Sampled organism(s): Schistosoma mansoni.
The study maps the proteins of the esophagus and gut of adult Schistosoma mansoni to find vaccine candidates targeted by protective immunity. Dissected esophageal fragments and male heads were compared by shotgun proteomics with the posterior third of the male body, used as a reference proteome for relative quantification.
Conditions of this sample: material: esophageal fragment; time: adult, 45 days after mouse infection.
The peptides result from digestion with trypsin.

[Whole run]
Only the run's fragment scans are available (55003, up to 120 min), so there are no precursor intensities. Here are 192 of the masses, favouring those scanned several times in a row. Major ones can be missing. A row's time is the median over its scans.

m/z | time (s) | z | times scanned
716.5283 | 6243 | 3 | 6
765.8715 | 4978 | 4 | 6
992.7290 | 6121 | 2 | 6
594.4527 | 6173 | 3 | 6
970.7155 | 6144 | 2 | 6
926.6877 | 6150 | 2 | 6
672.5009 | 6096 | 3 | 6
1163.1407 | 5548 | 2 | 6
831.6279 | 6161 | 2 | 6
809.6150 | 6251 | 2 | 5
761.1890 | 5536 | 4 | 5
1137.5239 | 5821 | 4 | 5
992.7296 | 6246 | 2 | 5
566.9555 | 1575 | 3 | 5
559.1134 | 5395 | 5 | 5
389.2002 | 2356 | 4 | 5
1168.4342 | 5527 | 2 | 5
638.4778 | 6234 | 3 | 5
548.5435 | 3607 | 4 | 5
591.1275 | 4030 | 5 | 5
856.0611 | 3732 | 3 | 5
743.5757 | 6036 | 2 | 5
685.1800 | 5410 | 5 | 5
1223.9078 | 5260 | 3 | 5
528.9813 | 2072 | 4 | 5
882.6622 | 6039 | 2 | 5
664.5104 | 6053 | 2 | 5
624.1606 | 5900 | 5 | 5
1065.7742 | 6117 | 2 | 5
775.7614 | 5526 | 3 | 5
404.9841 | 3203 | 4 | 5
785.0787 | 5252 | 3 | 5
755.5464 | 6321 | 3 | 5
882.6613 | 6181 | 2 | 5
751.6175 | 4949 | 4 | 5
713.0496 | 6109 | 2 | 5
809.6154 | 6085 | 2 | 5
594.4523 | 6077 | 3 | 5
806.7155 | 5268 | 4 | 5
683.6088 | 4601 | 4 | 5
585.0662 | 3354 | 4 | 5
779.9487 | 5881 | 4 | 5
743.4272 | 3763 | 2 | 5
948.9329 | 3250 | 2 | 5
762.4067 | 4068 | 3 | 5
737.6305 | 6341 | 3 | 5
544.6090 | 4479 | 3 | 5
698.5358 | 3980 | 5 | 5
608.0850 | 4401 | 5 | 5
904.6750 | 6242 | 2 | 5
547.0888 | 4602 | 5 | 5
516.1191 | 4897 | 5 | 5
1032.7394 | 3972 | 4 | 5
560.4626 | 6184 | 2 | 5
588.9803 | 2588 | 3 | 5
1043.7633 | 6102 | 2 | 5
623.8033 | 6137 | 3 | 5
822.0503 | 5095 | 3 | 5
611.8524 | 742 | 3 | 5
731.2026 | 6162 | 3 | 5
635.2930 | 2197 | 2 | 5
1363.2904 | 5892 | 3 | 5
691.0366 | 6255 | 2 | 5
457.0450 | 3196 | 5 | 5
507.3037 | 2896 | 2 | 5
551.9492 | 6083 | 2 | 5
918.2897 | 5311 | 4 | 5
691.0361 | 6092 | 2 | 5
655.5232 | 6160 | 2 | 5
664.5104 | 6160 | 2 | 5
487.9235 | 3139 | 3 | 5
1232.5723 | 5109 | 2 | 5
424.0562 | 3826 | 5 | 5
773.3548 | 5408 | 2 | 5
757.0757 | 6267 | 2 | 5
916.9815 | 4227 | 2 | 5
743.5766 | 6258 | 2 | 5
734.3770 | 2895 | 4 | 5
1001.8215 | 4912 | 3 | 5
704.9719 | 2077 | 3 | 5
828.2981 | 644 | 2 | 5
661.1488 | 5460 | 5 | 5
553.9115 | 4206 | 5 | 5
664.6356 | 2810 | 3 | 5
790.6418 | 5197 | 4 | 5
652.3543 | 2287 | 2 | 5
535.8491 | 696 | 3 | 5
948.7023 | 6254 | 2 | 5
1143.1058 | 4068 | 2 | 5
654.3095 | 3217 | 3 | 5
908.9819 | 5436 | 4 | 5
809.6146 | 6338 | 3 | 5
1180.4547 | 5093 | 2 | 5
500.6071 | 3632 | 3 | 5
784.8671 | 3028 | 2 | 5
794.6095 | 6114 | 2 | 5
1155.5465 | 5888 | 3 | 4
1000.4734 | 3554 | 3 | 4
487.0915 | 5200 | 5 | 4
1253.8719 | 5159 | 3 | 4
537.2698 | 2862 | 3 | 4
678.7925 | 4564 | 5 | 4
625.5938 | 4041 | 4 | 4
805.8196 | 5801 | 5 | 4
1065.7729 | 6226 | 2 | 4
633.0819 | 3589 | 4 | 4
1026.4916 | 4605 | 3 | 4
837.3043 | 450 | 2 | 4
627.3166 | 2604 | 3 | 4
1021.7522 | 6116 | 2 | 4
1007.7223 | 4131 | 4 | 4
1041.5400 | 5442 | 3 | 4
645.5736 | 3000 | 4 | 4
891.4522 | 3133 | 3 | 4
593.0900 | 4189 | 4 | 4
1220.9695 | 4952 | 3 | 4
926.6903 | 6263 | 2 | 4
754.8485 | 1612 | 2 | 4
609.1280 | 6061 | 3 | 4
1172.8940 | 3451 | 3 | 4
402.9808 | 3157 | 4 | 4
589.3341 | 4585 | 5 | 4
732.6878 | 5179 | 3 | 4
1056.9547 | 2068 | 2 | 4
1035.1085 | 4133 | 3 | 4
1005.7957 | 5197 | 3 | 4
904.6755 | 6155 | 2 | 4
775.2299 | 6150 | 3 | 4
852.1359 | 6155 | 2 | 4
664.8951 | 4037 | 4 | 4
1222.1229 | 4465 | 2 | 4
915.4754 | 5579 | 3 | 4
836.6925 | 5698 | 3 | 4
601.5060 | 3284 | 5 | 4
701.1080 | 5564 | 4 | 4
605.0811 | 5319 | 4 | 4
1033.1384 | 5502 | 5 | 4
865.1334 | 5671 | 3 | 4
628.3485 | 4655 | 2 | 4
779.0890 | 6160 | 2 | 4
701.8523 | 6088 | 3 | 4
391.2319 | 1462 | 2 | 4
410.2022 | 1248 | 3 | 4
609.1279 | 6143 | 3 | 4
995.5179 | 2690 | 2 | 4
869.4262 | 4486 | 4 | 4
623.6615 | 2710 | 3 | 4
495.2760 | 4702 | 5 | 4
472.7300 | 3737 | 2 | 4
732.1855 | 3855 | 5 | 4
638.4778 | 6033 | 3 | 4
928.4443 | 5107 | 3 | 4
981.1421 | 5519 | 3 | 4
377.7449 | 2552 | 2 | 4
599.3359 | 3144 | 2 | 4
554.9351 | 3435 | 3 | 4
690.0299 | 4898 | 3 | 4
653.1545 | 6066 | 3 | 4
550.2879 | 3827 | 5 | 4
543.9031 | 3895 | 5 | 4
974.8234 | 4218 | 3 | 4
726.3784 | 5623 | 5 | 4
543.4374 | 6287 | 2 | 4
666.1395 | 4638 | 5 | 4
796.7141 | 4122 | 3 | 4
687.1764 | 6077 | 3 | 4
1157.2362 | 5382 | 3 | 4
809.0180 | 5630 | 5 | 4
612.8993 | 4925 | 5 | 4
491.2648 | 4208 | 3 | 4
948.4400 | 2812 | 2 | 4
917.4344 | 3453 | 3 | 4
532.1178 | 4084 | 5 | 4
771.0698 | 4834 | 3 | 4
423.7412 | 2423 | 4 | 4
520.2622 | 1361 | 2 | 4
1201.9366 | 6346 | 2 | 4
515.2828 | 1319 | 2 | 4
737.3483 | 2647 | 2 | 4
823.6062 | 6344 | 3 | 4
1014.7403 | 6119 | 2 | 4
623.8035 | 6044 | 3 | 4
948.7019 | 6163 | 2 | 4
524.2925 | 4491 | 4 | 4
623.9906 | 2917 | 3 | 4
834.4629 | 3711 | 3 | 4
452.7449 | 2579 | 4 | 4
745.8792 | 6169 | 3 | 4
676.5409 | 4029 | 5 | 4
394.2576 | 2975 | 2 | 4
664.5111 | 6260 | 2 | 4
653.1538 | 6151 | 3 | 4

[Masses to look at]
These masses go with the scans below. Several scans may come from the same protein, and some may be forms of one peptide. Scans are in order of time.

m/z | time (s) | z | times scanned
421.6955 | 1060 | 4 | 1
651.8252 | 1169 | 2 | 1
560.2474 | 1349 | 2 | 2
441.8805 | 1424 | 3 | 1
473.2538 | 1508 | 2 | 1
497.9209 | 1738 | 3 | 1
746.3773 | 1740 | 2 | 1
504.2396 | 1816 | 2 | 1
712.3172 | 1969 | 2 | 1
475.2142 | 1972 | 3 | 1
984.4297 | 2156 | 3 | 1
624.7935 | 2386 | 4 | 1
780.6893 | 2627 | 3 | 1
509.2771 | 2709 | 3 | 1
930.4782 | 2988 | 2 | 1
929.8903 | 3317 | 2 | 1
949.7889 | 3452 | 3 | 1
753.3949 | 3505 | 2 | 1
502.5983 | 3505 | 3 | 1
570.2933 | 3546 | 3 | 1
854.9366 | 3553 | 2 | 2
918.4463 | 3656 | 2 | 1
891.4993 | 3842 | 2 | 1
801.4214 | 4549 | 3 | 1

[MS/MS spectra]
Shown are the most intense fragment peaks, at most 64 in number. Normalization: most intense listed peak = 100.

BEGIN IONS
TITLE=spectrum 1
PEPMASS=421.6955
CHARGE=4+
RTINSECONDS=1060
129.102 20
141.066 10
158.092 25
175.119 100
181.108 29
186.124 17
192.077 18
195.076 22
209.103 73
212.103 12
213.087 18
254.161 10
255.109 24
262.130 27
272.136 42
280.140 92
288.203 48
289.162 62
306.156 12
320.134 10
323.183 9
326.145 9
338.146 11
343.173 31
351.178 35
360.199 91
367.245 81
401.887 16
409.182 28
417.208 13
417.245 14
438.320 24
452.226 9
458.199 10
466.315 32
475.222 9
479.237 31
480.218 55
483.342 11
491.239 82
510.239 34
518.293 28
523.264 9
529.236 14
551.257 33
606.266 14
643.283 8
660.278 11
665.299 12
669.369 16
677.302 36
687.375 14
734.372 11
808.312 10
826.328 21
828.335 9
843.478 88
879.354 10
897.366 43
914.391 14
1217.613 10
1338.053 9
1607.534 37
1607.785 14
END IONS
Assigned peaks:
175.119 y1
289.162 y2
360.199 y3
491.239 y4
606.266 y5
677.302 y6
417.208 y7^2
510.239 y9^2
280.140 b3
351.178 b4
480.218 b5
551.257 b6
665.299 b7
158.092 y1-NH3
272.136 y2-NH3
343.173 y3-NH3
660.278 y6-NH3
262.130 b3-H2O
323.183 a4
452.226 a5
523.264 a6
181.108 internal AH-CO
209.103 internal AH
320.134 internal HAE-H2O
338.146 internal HAE
409.182 internal AHAE
458.199 internal DRAD
Proposed sequence: AAHAEANADRADMANR
Confidence: 98%
Alternatives: none
Source protein: Tyrosinase_Cu-bd domain-containing protein (A0A5K4F665)

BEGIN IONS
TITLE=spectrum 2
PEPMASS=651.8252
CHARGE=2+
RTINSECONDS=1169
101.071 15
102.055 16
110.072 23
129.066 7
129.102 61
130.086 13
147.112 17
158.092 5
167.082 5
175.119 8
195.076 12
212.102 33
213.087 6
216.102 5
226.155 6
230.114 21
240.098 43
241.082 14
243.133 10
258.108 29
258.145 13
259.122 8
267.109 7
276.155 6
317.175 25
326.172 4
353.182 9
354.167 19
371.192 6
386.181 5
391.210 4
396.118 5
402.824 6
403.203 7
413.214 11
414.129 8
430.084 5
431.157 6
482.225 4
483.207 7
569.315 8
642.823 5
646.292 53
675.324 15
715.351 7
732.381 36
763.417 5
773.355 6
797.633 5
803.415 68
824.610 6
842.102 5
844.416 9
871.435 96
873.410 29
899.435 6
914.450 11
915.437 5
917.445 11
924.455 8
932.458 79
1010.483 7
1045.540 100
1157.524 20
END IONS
Assigned peaks:
147.112 y1
276.155 y2
413.214 y3
569.315 y4
732.381 y5
803.415 y6
932.458 y7
1045.540 y8
258.108 b2
371.192 b3
129.102 y1-H2O
130.086 y1-NH3
258.145 y2-H2O
715.351 y5-NH3
914.450 y7-H2O
915.437 y7-NH3
240.098 b2-H2O
241.082 b2-NH3
353.182 b3-H2O
354.167 b3-NH3
482.225 b4-H2O
483.207 b4-NH3
873.410 b7-NH3
101.071 a1
230.114 a2
642.823 prec-H2O^2
243.133 internal EL
267.109 internal HE
391.210 internal AYR
102.055 immonium E
110.072 immonium H
Proposed sequence: QELEAYRHEK
Confidence: 99%
Alternatives: none
Source protein: Tyrosinase_Cu-bd domain-containing protein (A0A5K4F665)
Likely interfering peptide: WEDPKNENGGR/2 at m/z 651.30, with y1 175.119, y4 403.203, b3 431.157, y6 646.292, y8 871.435

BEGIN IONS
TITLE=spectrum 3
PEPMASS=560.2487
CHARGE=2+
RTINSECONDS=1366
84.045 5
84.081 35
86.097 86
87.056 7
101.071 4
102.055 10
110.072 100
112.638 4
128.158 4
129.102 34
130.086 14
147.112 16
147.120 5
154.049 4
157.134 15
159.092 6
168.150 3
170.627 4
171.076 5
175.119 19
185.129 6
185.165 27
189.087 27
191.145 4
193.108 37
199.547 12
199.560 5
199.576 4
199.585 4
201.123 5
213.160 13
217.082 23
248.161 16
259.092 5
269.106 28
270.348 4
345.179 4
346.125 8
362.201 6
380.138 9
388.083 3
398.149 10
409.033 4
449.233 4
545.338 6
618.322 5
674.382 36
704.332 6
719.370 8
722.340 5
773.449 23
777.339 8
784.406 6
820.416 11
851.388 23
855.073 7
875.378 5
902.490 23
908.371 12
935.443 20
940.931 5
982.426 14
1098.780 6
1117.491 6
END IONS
Assigned peaks:
147.112 y1
248.161 y2
362.201 y3
449.233 y4
722.340 y6
851.388 y7
982.426 y8
269.106 b2
398.149 b3
129.102 y1-H2O
130.086 y1-NH3
345.179 y3-NH3
704.332 y6-H2O
380.138 b3-H2O
84.045 immonium E-H2O
84.081 immonium K-NH3
87.056 immonium N
102.055 immonium E
110.072 immonium H
159.092 immonium W
Proposed sequence: HMEWSSNTK
Confidence: 99%
Alternatives: none
Source protein: Tyrosinase_Cu-bd domain-containing protein (A0A5K4F665)
Likely interfering peptide: SEEVEELKR/2 at m/z 559.79, with y1 175.119, b2 217.082, b3 346.125, y4 545.338, y5 674.382, y6 773.449, y7 902.490

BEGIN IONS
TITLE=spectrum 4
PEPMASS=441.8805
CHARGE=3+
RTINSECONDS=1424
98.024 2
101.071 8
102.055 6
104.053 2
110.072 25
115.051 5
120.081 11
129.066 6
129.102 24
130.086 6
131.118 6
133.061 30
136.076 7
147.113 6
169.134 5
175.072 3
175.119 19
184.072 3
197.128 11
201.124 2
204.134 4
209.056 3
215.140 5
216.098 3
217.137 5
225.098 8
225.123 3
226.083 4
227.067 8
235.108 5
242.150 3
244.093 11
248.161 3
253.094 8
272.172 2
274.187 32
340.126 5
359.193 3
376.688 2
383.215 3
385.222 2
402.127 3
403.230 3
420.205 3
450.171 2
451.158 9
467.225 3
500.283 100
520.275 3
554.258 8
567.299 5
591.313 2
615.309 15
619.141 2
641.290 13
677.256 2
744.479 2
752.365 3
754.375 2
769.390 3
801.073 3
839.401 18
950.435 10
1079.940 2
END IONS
Assigned peaks:
175.119 y1
274.187 y2
403.230 y3
500.283 y4
615.309 y5
752.365 y6
376.688 y6^2
839.401 y7
420.205 y7^2
244.093 b2
385.222 y3-H2O
950.435 y8-NH3
226.083 b2-H2O
227.067 b2-NH3
467.225 b4-H2O
554.258 b5-H2O
216.098 a2
225.098 internal SH
242.150 internal QL
253.094 internal HD
340.126 internal SHD
101.071 immonium Q
102.055 immonium E
110.072 immonium H
Proposed sequence: DQLQSHDPEVR
Confidence: 99%
Alternatives: none
Source protein: Tyrosinase_Cu-bd domain-containing protein (A0A5K4F665)

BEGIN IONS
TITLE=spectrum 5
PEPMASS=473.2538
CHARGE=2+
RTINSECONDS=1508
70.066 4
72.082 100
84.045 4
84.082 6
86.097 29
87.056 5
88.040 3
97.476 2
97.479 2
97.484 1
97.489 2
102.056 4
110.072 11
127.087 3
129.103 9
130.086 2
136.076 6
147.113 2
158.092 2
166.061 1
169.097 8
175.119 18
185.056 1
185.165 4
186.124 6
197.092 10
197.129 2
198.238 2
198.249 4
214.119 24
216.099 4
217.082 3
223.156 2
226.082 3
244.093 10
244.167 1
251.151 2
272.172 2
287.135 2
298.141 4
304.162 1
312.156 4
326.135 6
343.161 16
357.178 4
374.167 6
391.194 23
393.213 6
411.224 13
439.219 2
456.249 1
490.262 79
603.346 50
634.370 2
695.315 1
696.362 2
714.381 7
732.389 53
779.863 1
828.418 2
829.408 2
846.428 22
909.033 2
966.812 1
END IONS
Assigned peaks:
175.119 y1
304.162 y2
391.194 y3
490.262 y4
603.346 y5
732.389 y6
846.428 y7
214.119 b2
343.161 b3
456.249 b4
158.092 y1-NH3
287.135 y2-NH3
374.167 y3-NH3
714.381 y6-H2O
828.418 y7-H2O
829.408 y7-NH3
197.092 b2-NH3
326.135 b3-NH3
439.219 b4-NH3
186.124 a2
216.099 internal NE-CO
217.082 internal SE
226.082 internal NE-H2O
244.093 internal NE
357.178 internal NEI
72.082 immonium V
84.045 immonium E-H2O
86.097 immonium L/I
87.056 immonium N
102.056 immonium E
Proposed sequence: VNEIVSER
Confidence: 99%
Alternatives: none
Source protein: Tyrosinase_Cu-bd domain-containing protein (A0A5K4F665)

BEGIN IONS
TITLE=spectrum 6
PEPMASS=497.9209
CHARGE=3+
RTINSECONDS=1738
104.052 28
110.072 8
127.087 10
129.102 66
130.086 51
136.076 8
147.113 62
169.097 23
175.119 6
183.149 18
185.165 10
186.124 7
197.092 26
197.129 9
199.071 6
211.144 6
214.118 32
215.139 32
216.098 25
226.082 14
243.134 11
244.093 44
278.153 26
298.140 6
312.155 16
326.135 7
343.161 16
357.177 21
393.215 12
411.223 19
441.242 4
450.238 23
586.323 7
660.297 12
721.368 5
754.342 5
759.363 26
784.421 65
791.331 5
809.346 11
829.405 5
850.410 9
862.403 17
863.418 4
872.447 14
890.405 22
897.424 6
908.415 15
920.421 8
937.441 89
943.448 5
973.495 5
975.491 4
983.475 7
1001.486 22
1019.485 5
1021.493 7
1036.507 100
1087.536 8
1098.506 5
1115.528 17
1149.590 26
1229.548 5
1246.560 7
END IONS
Relative to scan 5, the neutral mass is about 546.25 Da heavier. The peaks in common include scan 5's b2 and b3. Moved by the same mass: scan 5's y1 to 721.368 (y6 here), y2 to 850.410 (y7 here), y3 to 937.441 (y8 here), y4 to 1036.507 (y9 here), y5 to 1149.590 (y10 here).
Assigned peaks:
147.113 y1
278.153 y2
450.238 y4
721.368 y6
850.410 y7
937.441 y8
1036.507 y9
1149.590 y10
214.118 b2
343.161 b3
129.102 y1-H2O
130.086 y1-NH3
920.421 y8-NH3
1019.485 y9-NH3
197.092 b2-NH3
326.135 b3-NH3
186.124 a2
215.139 internal EI-CO
216.098 internal NE-CO
226.082 internal NE-H2O
243.134 internal EI
244.093 internal NE
357.177 internal NEI
104.052 immonium M
Proposed sequence: VNEIVSERDTAMK
Confidence: 99%
Alternatives: none
Source protein: Tyrosinase_Cu-bd domain-containing protein (A0A5K4F665)

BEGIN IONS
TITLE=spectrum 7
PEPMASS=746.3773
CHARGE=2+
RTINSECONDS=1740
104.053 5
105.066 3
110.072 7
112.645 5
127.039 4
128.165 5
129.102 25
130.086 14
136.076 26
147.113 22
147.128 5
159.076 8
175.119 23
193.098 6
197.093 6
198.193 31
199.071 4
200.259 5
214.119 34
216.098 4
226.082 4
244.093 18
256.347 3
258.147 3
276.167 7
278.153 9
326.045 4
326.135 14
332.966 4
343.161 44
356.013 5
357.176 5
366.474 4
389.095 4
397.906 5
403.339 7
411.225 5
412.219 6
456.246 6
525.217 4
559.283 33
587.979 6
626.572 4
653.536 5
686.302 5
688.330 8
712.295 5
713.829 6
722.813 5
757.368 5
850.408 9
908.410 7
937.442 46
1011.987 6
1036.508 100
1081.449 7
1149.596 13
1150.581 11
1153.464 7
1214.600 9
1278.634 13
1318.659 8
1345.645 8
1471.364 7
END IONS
Same neutral mass as scan 6, in a different charge state and at about the same time. Recurring here: scan 6's b2, b3, y1, y2, y7, y8, y9 and y10.
Assigned peaks:
147.113 y1
278.153 y2
850.408 y7
937.442 y8
1036.508 y9
1149.596 y10
1278.634 y11
214.119 b2
343.161 b3
456.246 b4
1214.600 b11
1345.645 b12
129.102 y1-H2O
130.086 y1-NH3
688.330 y12-NH3^2
197.093 b2-NH3
326.135 b3-NH3
216.098 internal NE-CO
226.082 internal NE-H2O
244.093 internal NE
357.176 internal NEI
104.053 immonium M
Proposed sequence: VNEIVSERDTAMK
Confidence: 99%
Alternatives: none
Source protein: Tyrosinase_Cu-bd domain-containing protein (A0A5K4F665)

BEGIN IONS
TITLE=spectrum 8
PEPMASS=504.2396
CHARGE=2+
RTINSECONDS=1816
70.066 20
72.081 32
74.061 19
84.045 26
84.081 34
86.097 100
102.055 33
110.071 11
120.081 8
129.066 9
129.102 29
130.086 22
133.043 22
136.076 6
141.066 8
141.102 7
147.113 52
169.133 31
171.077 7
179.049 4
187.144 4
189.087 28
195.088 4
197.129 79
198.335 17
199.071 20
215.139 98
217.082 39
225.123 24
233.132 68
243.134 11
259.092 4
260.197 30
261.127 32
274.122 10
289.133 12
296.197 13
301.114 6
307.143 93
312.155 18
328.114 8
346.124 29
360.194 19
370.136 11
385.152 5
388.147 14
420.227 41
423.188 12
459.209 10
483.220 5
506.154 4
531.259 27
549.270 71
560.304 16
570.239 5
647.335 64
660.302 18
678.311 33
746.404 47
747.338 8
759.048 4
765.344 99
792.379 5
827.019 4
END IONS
Assigned peaks:
147.113 y1
307.143 y2
420.227 y3
549.270 y4
678.311 y5
765.344 y6
243.134 b2
459.209 b4
129.102 y1-H2O
130.086 y1-NH3
289.133 y2-H2O
531.259 y4-H2O
660.302 y5-H2O
747.338 y6-H2O
225.123 b2-H2O
312.155 b3-H2O
570.239 b5-H2O
102.055 a1
215.139 a2
189.087 internal SE-CO
199.071 internal SE-H2O
217.082 internal SE
259.092 internal EE
274.122 internal LC(cam)
328.114 internal SEE-H2O
346.124 internal SEE
84.045 immonium E-H2O
84.081 immonium K-NH3
86.097 immonium L/I
133.043 immonium C(cam)
Proposed sequence: ELSEELC(cam)K
Confidence: 99%
Alternatives: none
Source protein: Tyrosinase_Cu-bd domain-containing protein (A0A5K4F665)
Likely interfering peptide: M(ox)LVSGAGDIK/2 at m/z 503.77, with y2 260.197, b2 261.127, b3 360.194, y6 560.304, y7 647.335, y8 746.404

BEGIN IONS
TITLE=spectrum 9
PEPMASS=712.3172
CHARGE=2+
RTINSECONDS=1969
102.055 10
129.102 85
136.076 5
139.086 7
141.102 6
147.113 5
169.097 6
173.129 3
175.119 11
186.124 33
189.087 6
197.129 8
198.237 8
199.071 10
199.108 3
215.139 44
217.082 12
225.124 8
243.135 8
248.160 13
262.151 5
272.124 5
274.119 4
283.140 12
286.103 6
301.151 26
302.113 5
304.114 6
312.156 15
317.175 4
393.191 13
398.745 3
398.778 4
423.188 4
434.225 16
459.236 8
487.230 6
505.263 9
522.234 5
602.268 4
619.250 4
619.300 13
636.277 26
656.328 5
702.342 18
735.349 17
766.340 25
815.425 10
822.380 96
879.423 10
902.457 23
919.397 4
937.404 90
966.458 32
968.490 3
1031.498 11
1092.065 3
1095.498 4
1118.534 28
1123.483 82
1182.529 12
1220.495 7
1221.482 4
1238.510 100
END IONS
Assigned peaks:
175.119 y1
262.151 y2
393.191 y3
522.234 y4
636.277 y5
735.349 y6
822.380 y7
937.404 y8
1123.483 y9
1238.510 y10
186.124 b2
301.151 b3
487.230 b4
619.250 y5-NH3
919.397 y8-H2O
1220.495 y10-H2O
1221.482 y10-NH3
169.097 b2-NH3
283.140 b3-H2O
459.236 a4
274.119 internal DW-CO
302.113 internal DW
102.055 immonium E
Proposed sequence: GKDWDSVNEMSR
Confidence: 99%
Alternatives: none
Source protein: Tyrosinase_Cu-bd domain-containing protein (A0A5K4F665)
Likely interfering peptide: ELSESLM(ox)NAGETK/2 at m/z 712.83, with y1 147.113, b2 243.135, y2 248.160, y4 434.225, y5 505.263, y6 619.300, y7 766.340, y8 879.423, y9 966.458, y10 1095.498, y11 1182.529

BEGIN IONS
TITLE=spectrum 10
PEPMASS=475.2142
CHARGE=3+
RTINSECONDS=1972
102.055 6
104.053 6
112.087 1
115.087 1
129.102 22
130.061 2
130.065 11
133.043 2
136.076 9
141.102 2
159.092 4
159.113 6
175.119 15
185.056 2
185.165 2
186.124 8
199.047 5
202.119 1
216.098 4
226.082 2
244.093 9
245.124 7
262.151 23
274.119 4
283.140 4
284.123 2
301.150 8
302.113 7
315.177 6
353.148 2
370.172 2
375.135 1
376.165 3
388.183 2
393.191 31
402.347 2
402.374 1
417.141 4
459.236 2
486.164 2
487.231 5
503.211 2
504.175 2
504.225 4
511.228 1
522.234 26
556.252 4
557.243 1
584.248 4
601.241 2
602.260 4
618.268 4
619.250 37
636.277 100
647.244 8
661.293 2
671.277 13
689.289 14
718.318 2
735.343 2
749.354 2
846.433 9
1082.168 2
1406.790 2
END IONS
The same neutral mass as scan 9, at another charge and at about the same time. The peaks in common include that scan's b3, b4, y1, y2, y3, y4, y5 and y6.
Assigned peaks:
175.119 y1
262.151 y2
393.191 y3
522.234 y4
636.277 y5
735.343 y6
186.124 b2
301.150 b3
487.231 b4
602.260 b5
689.289 b6
245.124 y2-NH3
376.165 y3-NH3
504.225 y4-H2O
618.268 y5-H2O
619.250 y5-NH3
718.318 y6-NH3
283.140 b3-H2O
284.123 b3-NH3
584.248 b5-H2O
671.277 b6-H2O
459.236 a4
661.293 a6
216.098 internal NE-CO
226.082 internal NE-H2O
244.093 internal NE
274.119 internal DW-CO
302.113 internal DW
375.135 internal NEM
417.141 internal DWD
504.175 internal DWDS
102.055 immonium E
104.053 immonium M
112.087 immonium R-NH3
159.092 immonium W
Proposed sequence: GKDWDSVNEMSR
Confidence: 99%
Alternatives: none
Source protein: Tyrosinase_Cu-bd domain-containing protein (A0A5K4F665)

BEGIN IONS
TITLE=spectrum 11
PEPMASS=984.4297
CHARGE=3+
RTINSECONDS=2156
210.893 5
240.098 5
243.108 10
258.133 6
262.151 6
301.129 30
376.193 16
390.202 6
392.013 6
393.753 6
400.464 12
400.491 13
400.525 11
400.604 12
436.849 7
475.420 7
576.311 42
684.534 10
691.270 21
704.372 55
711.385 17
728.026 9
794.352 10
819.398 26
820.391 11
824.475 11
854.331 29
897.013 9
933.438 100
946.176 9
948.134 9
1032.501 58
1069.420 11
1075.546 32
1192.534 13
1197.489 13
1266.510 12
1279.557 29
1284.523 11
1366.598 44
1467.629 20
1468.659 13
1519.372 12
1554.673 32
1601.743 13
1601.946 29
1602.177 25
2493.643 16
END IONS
Assigned peaks:
262.151 y2
376.193 y3
576.311 y5
704.372 y6
819.398 y7
933.438 y8
1032.501 y9
1192.534 y10
1279.557 y11
1366.598 y12
1467.629 y13
1554.673 y14
301.129 b2
691.270 b6
854.331 b7
1069.420 b9
1197.489 b10
1284.523 b11
1266.510 b11-H2O
243.108 internal NQ
Proposed sequence: YHSSTDYTNQSLSTSSC(cam)VNDQSINSR
Confidence: 99%
Alternatives: none
Source protein: Tyrosinase_Cu-bd domain-containing protein (A0A5K4F665)

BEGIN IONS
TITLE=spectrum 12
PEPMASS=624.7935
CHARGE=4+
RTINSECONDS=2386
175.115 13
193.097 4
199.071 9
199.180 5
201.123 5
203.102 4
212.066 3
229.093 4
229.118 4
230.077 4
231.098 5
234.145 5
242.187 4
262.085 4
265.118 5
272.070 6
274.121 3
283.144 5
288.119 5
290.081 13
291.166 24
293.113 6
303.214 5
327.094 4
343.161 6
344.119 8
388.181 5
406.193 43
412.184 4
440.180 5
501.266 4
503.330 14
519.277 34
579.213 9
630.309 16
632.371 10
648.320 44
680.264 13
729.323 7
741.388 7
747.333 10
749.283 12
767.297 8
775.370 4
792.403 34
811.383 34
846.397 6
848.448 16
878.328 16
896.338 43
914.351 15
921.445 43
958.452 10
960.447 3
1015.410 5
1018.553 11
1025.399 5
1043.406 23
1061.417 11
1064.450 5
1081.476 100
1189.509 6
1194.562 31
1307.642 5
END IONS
Assigned peaks:
303.214 y2
503.330 y4
632.371 y5
792.403 y6
921.445 y7
1081.476 y8
1194.562 y9
1307.642 y10
242.187 b2
747.333 b6
846.397 b7
960.447 b8
1189.509 b10
775.370 y6-NH3
1064.450 y8-NH3
729.323 b6-H2O
343.161 internal NDL
344.119 internal NND
Proposed sequence: LKEC(cam)ESVNNDLIC(cam)EC(cam)ESLKR
Confidence: 99%
Alternatives: none
Source protein: Tyrosinase_Cu-bd domain-containing protein (A0A5K4F665)

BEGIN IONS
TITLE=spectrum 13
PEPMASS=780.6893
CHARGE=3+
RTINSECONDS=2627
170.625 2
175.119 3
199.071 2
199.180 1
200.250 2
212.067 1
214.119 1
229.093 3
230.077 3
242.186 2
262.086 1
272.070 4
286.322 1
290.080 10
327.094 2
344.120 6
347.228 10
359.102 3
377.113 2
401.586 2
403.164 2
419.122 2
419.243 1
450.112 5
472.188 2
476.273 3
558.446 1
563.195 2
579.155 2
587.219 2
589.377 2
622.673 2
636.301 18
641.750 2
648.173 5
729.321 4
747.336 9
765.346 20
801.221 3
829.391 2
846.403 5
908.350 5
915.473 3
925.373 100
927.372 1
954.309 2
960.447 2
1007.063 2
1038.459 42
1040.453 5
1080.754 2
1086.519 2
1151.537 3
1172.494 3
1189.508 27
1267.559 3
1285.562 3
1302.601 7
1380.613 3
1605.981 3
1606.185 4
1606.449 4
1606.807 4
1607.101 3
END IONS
Compared with scan 12, this peptide measures about 156.10 Da lighter. The peaks in common include scan 12's b2, b6, b7, b8 and b10. Shifted by that mass: that scan's y4 to 347.228 (y3 here), y5 to 476.273 (y4 here), y6 to 636.301 (y5 here), y7 to 765.346 (y6 here), y8 to 925.373 (y7 here).
Assigned peaks:
347.228 y3
476.273 y4
636.301 y5
765.346 y6
925.373 y7
1038.459 y8
1151.537 y9
1380.613 y11
242.186 b2
747.336 b6
846.403 b7
960.447 b8
1189.508 b10
1302.601 b11
908.350 y7-NH3
729.321 b6-H2O
1172.494 b10-NH3
1285.562 b11-NH3
214.119 internal VN
229.093 internal NN
230.077 internal ND
262.086 internal EC(cam)-CO
272.070 internal EC(cam)-H2O
290.080 internal EC(cam)
344.120 internal NND
359.102 internal C(cam)ES-H2O
377.113 internal C(cam)ES
403.164 internal IC(cam)E
419.122 internal EC(cam)E
450.112 internal C(cam)EC(cam)
563.195 internal IC(cam)EC(cam)
579.155 internal C(cam)EC(cam)E
Proposed sequence: LKEC(cam)ESVNNDLIC(cam)EC(cam)ESLK
Confidence: 99%
Alternatives: none
Source protein: Tyrosinase_Cu-bd domain-containing protein (A0A5K4F665)

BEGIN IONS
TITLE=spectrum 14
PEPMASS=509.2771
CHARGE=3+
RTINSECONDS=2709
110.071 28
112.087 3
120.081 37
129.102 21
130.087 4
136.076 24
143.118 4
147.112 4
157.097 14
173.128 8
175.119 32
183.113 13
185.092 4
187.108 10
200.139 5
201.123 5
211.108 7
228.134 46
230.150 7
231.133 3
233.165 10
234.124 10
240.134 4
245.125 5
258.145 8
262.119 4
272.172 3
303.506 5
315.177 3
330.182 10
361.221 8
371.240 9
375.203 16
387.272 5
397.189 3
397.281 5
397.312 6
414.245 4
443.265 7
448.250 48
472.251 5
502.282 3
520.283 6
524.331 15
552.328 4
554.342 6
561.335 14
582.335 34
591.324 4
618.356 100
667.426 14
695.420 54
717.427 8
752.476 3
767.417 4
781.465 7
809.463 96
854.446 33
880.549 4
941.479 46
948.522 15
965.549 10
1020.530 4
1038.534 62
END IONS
Assigned peaks:
175.119 y1
387.272 y3
524.331 y4
767.417 y6
854.446 y7
941.479 y8
1038.534 y9
228.134 b2
375.203 b3
1020.530 y9-H2O
211.108 b2-NH3
200.139 a2
110.071 immonium H
112.087 immonium R-NH3
120.081 immonium F
Proposed sequence: LNFIPSSNEHLVR
Confidence: 99%
Alternatives: none
Source protein: Tyrosinase_Cu-bd domain-containing protein (A0A5K4F665)

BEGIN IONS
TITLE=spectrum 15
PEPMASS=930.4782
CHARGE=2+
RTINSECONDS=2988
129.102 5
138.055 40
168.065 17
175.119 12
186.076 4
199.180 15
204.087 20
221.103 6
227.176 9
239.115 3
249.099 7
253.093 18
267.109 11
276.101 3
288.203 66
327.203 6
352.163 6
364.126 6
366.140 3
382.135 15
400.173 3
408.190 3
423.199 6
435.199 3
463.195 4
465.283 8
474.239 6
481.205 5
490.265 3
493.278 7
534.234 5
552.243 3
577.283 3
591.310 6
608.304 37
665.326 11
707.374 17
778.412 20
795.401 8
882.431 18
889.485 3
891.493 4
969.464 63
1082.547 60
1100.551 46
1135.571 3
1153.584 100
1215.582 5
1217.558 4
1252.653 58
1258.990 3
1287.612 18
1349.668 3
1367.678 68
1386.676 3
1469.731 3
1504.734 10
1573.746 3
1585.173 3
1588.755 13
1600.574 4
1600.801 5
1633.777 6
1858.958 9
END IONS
Assigned peaks:
175.119 y1
288.203 y2
490.265 y4
591.310 y5
795.401 y7
882.431 y8
969.464 y9
1082.547 y10
1153.584 y11
1252.653 y12
1367.678 y13
1504.734 y14
1633.777 y15
227.176 b2
493.278 b4
608.304 b5
707.374 b6
778.412 b7
891.493 b8
1135.571 y11-H2O
1349.668 y13-H2O
199.180 a2
465.283 a4
239.115 internal EH-CO
249.099 internal EH-H2O
253.093 internal HD
267.109 internal EH
352.163 internal HDV
364.126 internal EHD-H2O
382.135 internal EHD
423.199 internal HDVA
481.205 internal EHDV
Proposed sequence: IIEHDVALSSGFTSDLR
Confidence: 99%
Alternatives: none
Source protein: Tyrosinase_Cu-bd domain-containing protein (A0A5K4F665)

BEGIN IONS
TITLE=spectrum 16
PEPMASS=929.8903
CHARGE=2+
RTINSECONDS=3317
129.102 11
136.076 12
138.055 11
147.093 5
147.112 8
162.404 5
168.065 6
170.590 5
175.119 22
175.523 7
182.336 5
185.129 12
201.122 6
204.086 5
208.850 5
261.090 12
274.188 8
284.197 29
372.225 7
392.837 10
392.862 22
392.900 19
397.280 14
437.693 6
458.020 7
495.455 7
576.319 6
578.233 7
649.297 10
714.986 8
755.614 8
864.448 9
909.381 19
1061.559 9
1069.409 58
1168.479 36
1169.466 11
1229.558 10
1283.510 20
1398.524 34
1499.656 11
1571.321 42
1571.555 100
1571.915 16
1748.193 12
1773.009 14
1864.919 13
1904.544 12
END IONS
Assigned peaks:
175.119 y1
274.188 y2
649.297 y5
909.381 y7
1069.409 y8
1168.479 y9
1283.510 y10
1398.524 y11
201.122 b2
Proposed sequence: VTM(ox)LDDVC(cam)MEMDEVR
Confidence: 99%
Alternatives: none
Source protein: Tyrosinase_Cu-bd domain-containing protein (A0A5K4F665)

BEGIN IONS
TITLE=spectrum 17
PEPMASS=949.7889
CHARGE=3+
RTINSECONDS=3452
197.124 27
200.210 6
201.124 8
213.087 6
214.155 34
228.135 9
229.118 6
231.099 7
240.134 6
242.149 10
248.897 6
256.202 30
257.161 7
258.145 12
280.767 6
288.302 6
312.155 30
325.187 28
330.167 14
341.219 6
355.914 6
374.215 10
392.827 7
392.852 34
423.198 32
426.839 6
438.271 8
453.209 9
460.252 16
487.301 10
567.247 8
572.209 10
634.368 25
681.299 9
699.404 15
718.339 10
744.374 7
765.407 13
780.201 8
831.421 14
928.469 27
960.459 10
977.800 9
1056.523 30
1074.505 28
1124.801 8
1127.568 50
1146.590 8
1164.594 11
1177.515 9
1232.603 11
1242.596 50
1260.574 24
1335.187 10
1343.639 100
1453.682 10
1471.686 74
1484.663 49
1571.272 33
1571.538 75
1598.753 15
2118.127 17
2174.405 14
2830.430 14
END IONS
Assigned peaks:
460.252 y4
718.339 y6
831.421 y7
960.459 y8
1074.505 y9
1260.574 y10
1484.663 y12
242.149 b2
257.161 y2-H2O
258.145 y2-NH3
453.209 b4-H2O
567.247 b5-H2O
681.299 b6-H2O
1232.603 b11-H2O
1056.523 b18-H2O^2
214.155 a2
325.187 internal PNI
341.219 internal NII
438.271 internal PNII
Proposed sequence: QLDNNNNPNIIISHWNELEEGQQK
Confidence: 90%
Alternatives: none
Source protein: Tyrosinase_Cu-bd domain-containing protein (A0A5K4F665)
Likely interfering peptide: VTEVQTDAQYMFLAQR/2 at m/z 950.47, with b2 201.124, b3 330.167, y3 374.215, y4 487.301, y5 634.368, y6 765.407, y7 928.469, y9 1127.568, y10 1242.596, y11 1343.639

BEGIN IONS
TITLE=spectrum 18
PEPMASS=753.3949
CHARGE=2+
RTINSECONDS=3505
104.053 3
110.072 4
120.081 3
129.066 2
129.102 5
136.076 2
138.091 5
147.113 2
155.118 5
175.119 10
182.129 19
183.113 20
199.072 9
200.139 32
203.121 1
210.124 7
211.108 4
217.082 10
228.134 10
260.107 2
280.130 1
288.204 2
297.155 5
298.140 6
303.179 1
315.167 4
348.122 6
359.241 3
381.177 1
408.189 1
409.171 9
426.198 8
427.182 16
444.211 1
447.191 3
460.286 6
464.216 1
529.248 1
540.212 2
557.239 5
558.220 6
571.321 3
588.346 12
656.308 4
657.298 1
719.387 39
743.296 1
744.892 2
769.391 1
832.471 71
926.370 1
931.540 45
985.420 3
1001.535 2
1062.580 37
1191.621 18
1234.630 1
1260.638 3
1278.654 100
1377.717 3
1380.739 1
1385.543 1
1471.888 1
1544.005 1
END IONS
Assigned peaks:
175.119 y1
288.204 y2
359.241 y3
460.286 y4
588.346 y5
719.387 y6
832.471 y7
931.540 y8
1062.580 y9
1191.621 y10
1278.654 y11
1377.717 y12
228.134 b2
315.167 b3
444.211 b4
571.321 y5-NH3
1260.638 y11-H2O
210.124 b2-H2O
211.108 b2-NH3
297.155 b3-H2O
298.140 b3-NH3
426.198 b4-H2O
427.182 b4-NH3
557.239 b5-H2O
558.220 b5-NH3
656.308 b6-H2O
769.391 b7-H2O
200.139 a2
199.072 internal SE-H2O
217.082 internal SE
260.107 internal MQ
348.122 internal SEM
447.191 internal VSEM
104.053 immonium M
Proposed sequence: QVSEMVLMQTALR
Confidence: 99%
Alternatives: none
Source protein: Tyrosinase_Cu-bd domain-containing protein (A0A5K4F665)

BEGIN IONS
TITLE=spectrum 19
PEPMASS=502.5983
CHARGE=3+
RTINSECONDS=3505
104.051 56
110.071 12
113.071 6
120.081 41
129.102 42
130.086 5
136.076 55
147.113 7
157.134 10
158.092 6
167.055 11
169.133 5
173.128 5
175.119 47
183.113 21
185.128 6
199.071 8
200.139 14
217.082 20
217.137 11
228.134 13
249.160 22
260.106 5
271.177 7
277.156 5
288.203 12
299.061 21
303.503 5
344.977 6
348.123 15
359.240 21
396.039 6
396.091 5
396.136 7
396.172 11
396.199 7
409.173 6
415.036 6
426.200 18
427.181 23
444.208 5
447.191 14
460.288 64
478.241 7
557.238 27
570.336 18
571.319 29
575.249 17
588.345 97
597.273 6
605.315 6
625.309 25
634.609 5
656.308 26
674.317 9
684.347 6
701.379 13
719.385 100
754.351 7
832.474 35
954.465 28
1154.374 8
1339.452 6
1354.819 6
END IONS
The same neutral mass as scan 18, in a different charge state and at about the same time. The peaks in common include scan 18's b4, y1, y2, y3, y4, y5, y6 and y7.
Assigned peaks:
175.119 y1
288.203 y2
359.240 y3
460.288 y4
588.345 y5
719.385 y6
832.474 y7
228.134 b2
444.208 b4
575.249 b5
674.317 b6
158.092 y1-NH3
271.177 y2-NH3
570.336 y5-H2O
571.319 y5-NH3
701.379 y6-H2O
426.200 b4-H2O
427.181 b4-NH3
557.238 b5-H2O
656.308 b6-H2O
200.139 a2
157.134 internal AL-CO
185.128 internal AL
199.071 internal SE-H2O
217.082 internal SE
260.106 internal MQ
348.123 internal SEM
447.191 internal VSEM
104.051 immonium M
Proposed sequence: QVSEMVLMQTALR
Confidence: 99%
Alternatives: none
Source protein: Tyrosinase_Cu-bd domain-containing protein (A0A5K4F665)

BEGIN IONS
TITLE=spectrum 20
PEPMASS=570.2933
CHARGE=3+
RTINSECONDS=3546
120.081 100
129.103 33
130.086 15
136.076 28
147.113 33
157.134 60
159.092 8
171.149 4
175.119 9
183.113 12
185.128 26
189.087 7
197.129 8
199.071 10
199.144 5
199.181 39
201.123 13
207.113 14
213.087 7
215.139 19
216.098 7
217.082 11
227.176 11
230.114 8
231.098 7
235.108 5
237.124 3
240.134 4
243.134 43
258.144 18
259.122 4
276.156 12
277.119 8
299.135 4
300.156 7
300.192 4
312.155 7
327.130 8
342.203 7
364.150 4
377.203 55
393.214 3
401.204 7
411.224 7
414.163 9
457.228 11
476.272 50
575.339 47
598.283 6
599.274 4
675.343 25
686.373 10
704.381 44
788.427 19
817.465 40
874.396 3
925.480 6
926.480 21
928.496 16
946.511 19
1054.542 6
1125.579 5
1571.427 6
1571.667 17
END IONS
Assigned peaks:
147.113 y1
276.156 y2
377.203 y3
476.272 y4
575.339 y5
704.381 y6
817.465 y7
946.511 y8
185.128 b2
300.156 b3
401.204 b4
129.103 y1-H2O
130.086 y1-NH3
258.144 y2-H2O
686.373 y6-H2O
928.496 y8-H2O
598.283 b6-H2O
874.396 b8-H2O
157.134 a2
171.149 internal VV-CO
183.113 internal VT-H2O
189.087 internal DT-CO
199.071 internal DT-H2O
199.144 internal VV
201.123 internal VT
207.113 internal SF-CO
213.087 internal TE-H2O
215.139 internal EL-CO
216.098 internal QS
217.082 internal DT
230.114 internal TQ
231.098 internal TE
235.108 internal SF
243.134 internal EL
277.119 internal FE
300.192 internal VVT
342.203 internal LEV
364.150 internal SFE
120.081 immonium F
Proposed sequence: ALDTQSFELEVVTEK
Confidence: 99%
Alternatives: none
Source protein: Tyrosinase_Cu-bd domain-containing protein (A0A5K4F665)

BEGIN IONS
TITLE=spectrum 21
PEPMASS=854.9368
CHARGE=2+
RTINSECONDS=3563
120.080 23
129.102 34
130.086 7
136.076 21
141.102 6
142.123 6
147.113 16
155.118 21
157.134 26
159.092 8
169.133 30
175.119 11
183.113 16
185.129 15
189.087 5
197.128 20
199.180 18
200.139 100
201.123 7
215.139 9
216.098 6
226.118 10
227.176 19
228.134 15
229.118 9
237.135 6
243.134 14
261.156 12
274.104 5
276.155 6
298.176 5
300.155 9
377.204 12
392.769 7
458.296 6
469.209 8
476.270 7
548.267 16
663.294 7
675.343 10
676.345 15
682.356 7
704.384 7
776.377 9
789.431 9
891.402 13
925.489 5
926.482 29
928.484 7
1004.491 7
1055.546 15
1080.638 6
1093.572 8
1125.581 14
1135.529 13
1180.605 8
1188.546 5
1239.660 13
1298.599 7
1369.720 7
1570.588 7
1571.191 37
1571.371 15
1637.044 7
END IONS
Same neutral mass as scan 20, at another charge and at about the same time. The peaks in common include that scan's b2, b3, y1, y2, y3, y4 and y6.
Assigned peaks:
147.113 y1
276.155 y2
377.204 y3
476.270 y4
704.384 y6
1093.572 y9
1180.605 y10
185.129 b2
300.155 b3
129.102 y1-H2O
130.086 y1-NH3
157.134 a2
120.080 immonium F
Proposed sequence: ALDTQSFELEVVTEK
Confidence: 99%
Alternatives: none
Source protein: Tyrosinase_Cu-bd domain-containing protein (A0A5K4F665)

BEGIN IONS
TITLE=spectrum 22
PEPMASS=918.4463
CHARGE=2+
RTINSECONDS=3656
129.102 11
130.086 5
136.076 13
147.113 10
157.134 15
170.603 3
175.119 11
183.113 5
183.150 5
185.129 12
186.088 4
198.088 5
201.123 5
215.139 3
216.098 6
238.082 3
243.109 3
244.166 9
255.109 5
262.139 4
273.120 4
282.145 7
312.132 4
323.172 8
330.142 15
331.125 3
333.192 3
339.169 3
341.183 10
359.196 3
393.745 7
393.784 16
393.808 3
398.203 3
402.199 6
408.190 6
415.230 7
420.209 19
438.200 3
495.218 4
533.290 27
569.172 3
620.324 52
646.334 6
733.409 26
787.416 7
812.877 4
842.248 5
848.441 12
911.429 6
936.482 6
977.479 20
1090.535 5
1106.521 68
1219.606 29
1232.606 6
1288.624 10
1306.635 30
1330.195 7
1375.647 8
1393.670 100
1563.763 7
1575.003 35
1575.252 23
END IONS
Assigned peaks:
147.113 y1
262.139 y2
420.209 y4
533.290 y5
620.324 y6
733.409 y7
848.441 y8
977.479 y9
1106.521 y10
1219.606 y11
1306.635 y12
1393.670 y13
1563.763 y15
273.120 b3
330.142 b4
129.102 y1-H2O
130.086 y1-NH3
402.199 y4-H2O
1288.624 y12-H2O
1375.647 y13-H2O
255.109 b3-H2O
312.132 b4-H2O
183.113 internal LS-H2O
186.088 internal QG
198.088 internal SQ-H2O
201.123 internal LS
216.098 internal SQ
Proposed sequence: GSQGLSSIEEDLSLGTDK
Confidence: 99%
Alternatives: none
Source protein: Tyrosinase_Cu-bd domain-containing protein (A0A5K4F665)

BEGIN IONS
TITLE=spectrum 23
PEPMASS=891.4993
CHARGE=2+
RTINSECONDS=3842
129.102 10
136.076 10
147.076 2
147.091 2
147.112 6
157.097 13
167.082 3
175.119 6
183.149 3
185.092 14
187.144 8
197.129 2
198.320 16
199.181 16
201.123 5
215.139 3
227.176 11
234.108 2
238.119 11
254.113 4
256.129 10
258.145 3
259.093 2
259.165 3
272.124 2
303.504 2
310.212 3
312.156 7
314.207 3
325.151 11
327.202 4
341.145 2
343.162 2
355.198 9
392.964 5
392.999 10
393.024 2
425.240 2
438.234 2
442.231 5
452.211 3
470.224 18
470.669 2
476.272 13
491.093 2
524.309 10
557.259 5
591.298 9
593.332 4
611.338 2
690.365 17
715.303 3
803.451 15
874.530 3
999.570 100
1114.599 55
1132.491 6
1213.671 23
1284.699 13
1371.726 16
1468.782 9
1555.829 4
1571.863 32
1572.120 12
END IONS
Assigned peaks:
147.112 y1
476.272 y4
591.298 y5
690.365 y6
803.451 y7
999.570 y9
1114.599 y10
1213.671 y11
1284.699 y12
1371.726 y13
1468.782 y14
1555.829 y15
227.176 b2
314.207 b3
129.102 y1-H2O
258.145 y2-H2O
199.181 a2
157.097 internal SP-CO
167.082 internal SP-H2O
185.092 internal SP
197.129 internal PV
201.123 internal LS
238.119 internal PSA-H2O
254.113 internal SPS-H2O
256.129 internal PSA
272.124 internal SPS
310.212 internal PVI
312.156 internal VDP
343.162 internal SPSA
355.198 internal PSAV
425.240 internal DPVI
470.224 internal PSAVD
524.309 internal PVIVD
611.338 internal PVIVDS
Proposed sequence: LLSPSAVDPVIVDSIEK
Confidence: 99%
Alternatives: none
Source protein: Tyrosinase_Cu-bd domain-containing protein (A0A5K4F665)

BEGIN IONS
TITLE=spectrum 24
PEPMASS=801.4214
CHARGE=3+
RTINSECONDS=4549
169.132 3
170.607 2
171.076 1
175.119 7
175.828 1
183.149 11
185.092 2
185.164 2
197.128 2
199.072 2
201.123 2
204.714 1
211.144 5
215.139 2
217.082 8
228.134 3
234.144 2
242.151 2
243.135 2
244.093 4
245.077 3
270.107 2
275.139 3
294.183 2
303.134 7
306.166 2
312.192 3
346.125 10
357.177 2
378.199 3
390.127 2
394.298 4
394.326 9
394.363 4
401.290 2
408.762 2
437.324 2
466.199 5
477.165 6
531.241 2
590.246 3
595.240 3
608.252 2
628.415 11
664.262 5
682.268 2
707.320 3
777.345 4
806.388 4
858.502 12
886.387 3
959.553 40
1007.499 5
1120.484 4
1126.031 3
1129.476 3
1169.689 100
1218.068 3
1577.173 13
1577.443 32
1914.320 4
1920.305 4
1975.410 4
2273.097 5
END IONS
Assigned peaks:
175.119 y1
401.290 y3
628.415 y5
858.502 y7
959.553 y8
1169.689 y10
217.082 b2
346.125 b3
477.165 b4
590.246 b5
1120.484 b10
199.072 b2-H2O
183.149 internal IP-CO
197.128 internal IT-H2O
201.123 internal IS
211.144 internal IP
215.139 internal IT
228.134 internal LN
242.151 internal QL
243.135 internal EI
244.093 internal NE
245.077 internal DE
294.183 internal PIT-H2O
312.192 internal PIT
357.177 internal LNE
Proposed sequence: TDEMISSLNEIPITTEVQLIR
Confidence: 99%
Alternatives: none
Source protein: Tyrosinase_Cu-bd domain-containing protein (A0A5K4F665)

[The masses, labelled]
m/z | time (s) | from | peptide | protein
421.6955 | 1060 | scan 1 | AAHAEANADRADMANR | Tyrosinase_Cu-bd domain-containing protein (A0A5K4F665)
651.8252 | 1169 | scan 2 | QELEAYRHEK | Tyrosinase_Cu-bd domain-containing protein (A0A5K4F665)
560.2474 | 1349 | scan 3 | HMEWSSNTK | Tyrosinase_Cu-bd domain-containing protein (A0A5K4F665)
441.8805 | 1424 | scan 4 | DQLQSHDPEVR | Tyrosinase_Cu-bd domain-containing protein (A0A5K4F665)
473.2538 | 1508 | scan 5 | VNEIVSER | Tyrosinase_Cu-bd domain-containing protein (A0A5K4F665)
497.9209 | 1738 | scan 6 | VNEIVSERDTAMK | Tyrosinase_Cu-bd domain-containing protein (A0A5K4F665)
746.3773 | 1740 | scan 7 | VNEIVSERDTAMK | Tyrosinase_Cu-bd domain-containing protein (A0A5K4F665)
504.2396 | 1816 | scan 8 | ELSEELC(cam)K | Tyrosinase_Cu-bd domain-containing protein (A0A5K4F665)
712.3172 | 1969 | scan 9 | GKDWDSVNEMSR | Tyrosinase_Cu-bd domain-containing protein (A0A5K4F665)
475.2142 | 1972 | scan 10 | GKDWDSVNEMSR | Tyrosinase_Cu-bd domain-containing protein (A0A5K4F665)
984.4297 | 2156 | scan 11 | YHSSTDYTNQSLSTSSC(cam)VNDQSINSR | Tyrosinase_Cu-bd domain-containing protein (A0A5K4F665)
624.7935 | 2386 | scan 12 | LKEC(cam)ESVNNDLIC(cam)EC(cam)ESLKR | Tyrosinase_Cu-bd domain-containing protein (A0A5K4F665)
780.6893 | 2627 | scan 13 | LKEC(cam)ESVNNDLIC(cam)EC(cam)ESLK | Tyrosinase_Cu-bd domain-containing protein (A0A5K4F665)
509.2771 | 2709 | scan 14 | LNFIPSSNEHLVR | Tyrosinase_Cu-bd domain-containing protein (A0A5K4F665)
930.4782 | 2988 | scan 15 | IIEHDVALSSGFTSDLR | Tyrosinase_Cu-bd domain-containing protein (A0A5K4F665)
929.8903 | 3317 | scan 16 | VTM(ox)LDDVC(cam)MEMDEVR | Tyrosinase_Cu-bd domain-containing protein (A0A5K4F665)
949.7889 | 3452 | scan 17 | QLDNNNNPNIIISHWNELEEGQQK | Tyrosinase_Cu-bd domain-containing protein (A0A5K4F665)
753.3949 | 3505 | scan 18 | QVSEMVLMQTALR | Tyrosinase_Cu-bd domain-containing protein (A0A5K4F665)
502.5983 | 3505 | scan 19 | QVSEMVLMQTALR | Tyrosinase_Cu-bd domain-containing protein (A0A5K4F665)
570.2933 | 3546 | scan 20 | ALDTQSFELEVVTEK | Tyrosinase_Cu-bd domain-containing protein (A0A5K4F665)
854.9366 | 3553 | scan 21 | ALDTQSFELEVVTEK | Tyrosinase_Cu-bd domain-containing protein (A0A5K4F665)
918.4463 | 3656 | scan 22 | GSQGLSSIEEDLSLGTDK | Tyrosinase_Cu-bd domain-containing protein (A0A5K4F665)
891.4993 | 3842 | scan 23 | LLSPSAVDPVIVDSIEK | Tyrosinase_Cu-bd domain-containing protein (A0A5K4F665)
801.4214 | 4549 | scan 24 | TDEMISSLNEIPITTEVQLIR | Tyrosinase_Cu-bd domain-containing protein (A0A5K4F665)

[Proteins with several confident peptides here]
- Scans 1, 2, 3, 4, 5, 6, 7, 8, 9, 10, 11, 12, 13, 14, 15, 16, 17, 18, 19, 20, 21, 22, 23 and 24: 20 peptides of Tyrosinase_Cu-bd domain-containing protein (A0A5K4F665). These scans cover residues 1660-1674, 1689-1704, 1753-1767, 1886-1902, 2027-2035, 2235-2254, 2358-2369, 2376-2383, 2391-2403, 2414-2423, 2474-2486, 2522-2538, 6222-6253, 6920-6937, 6974-6986, 7075-7100 and 7135-7158 of its 7283 residues.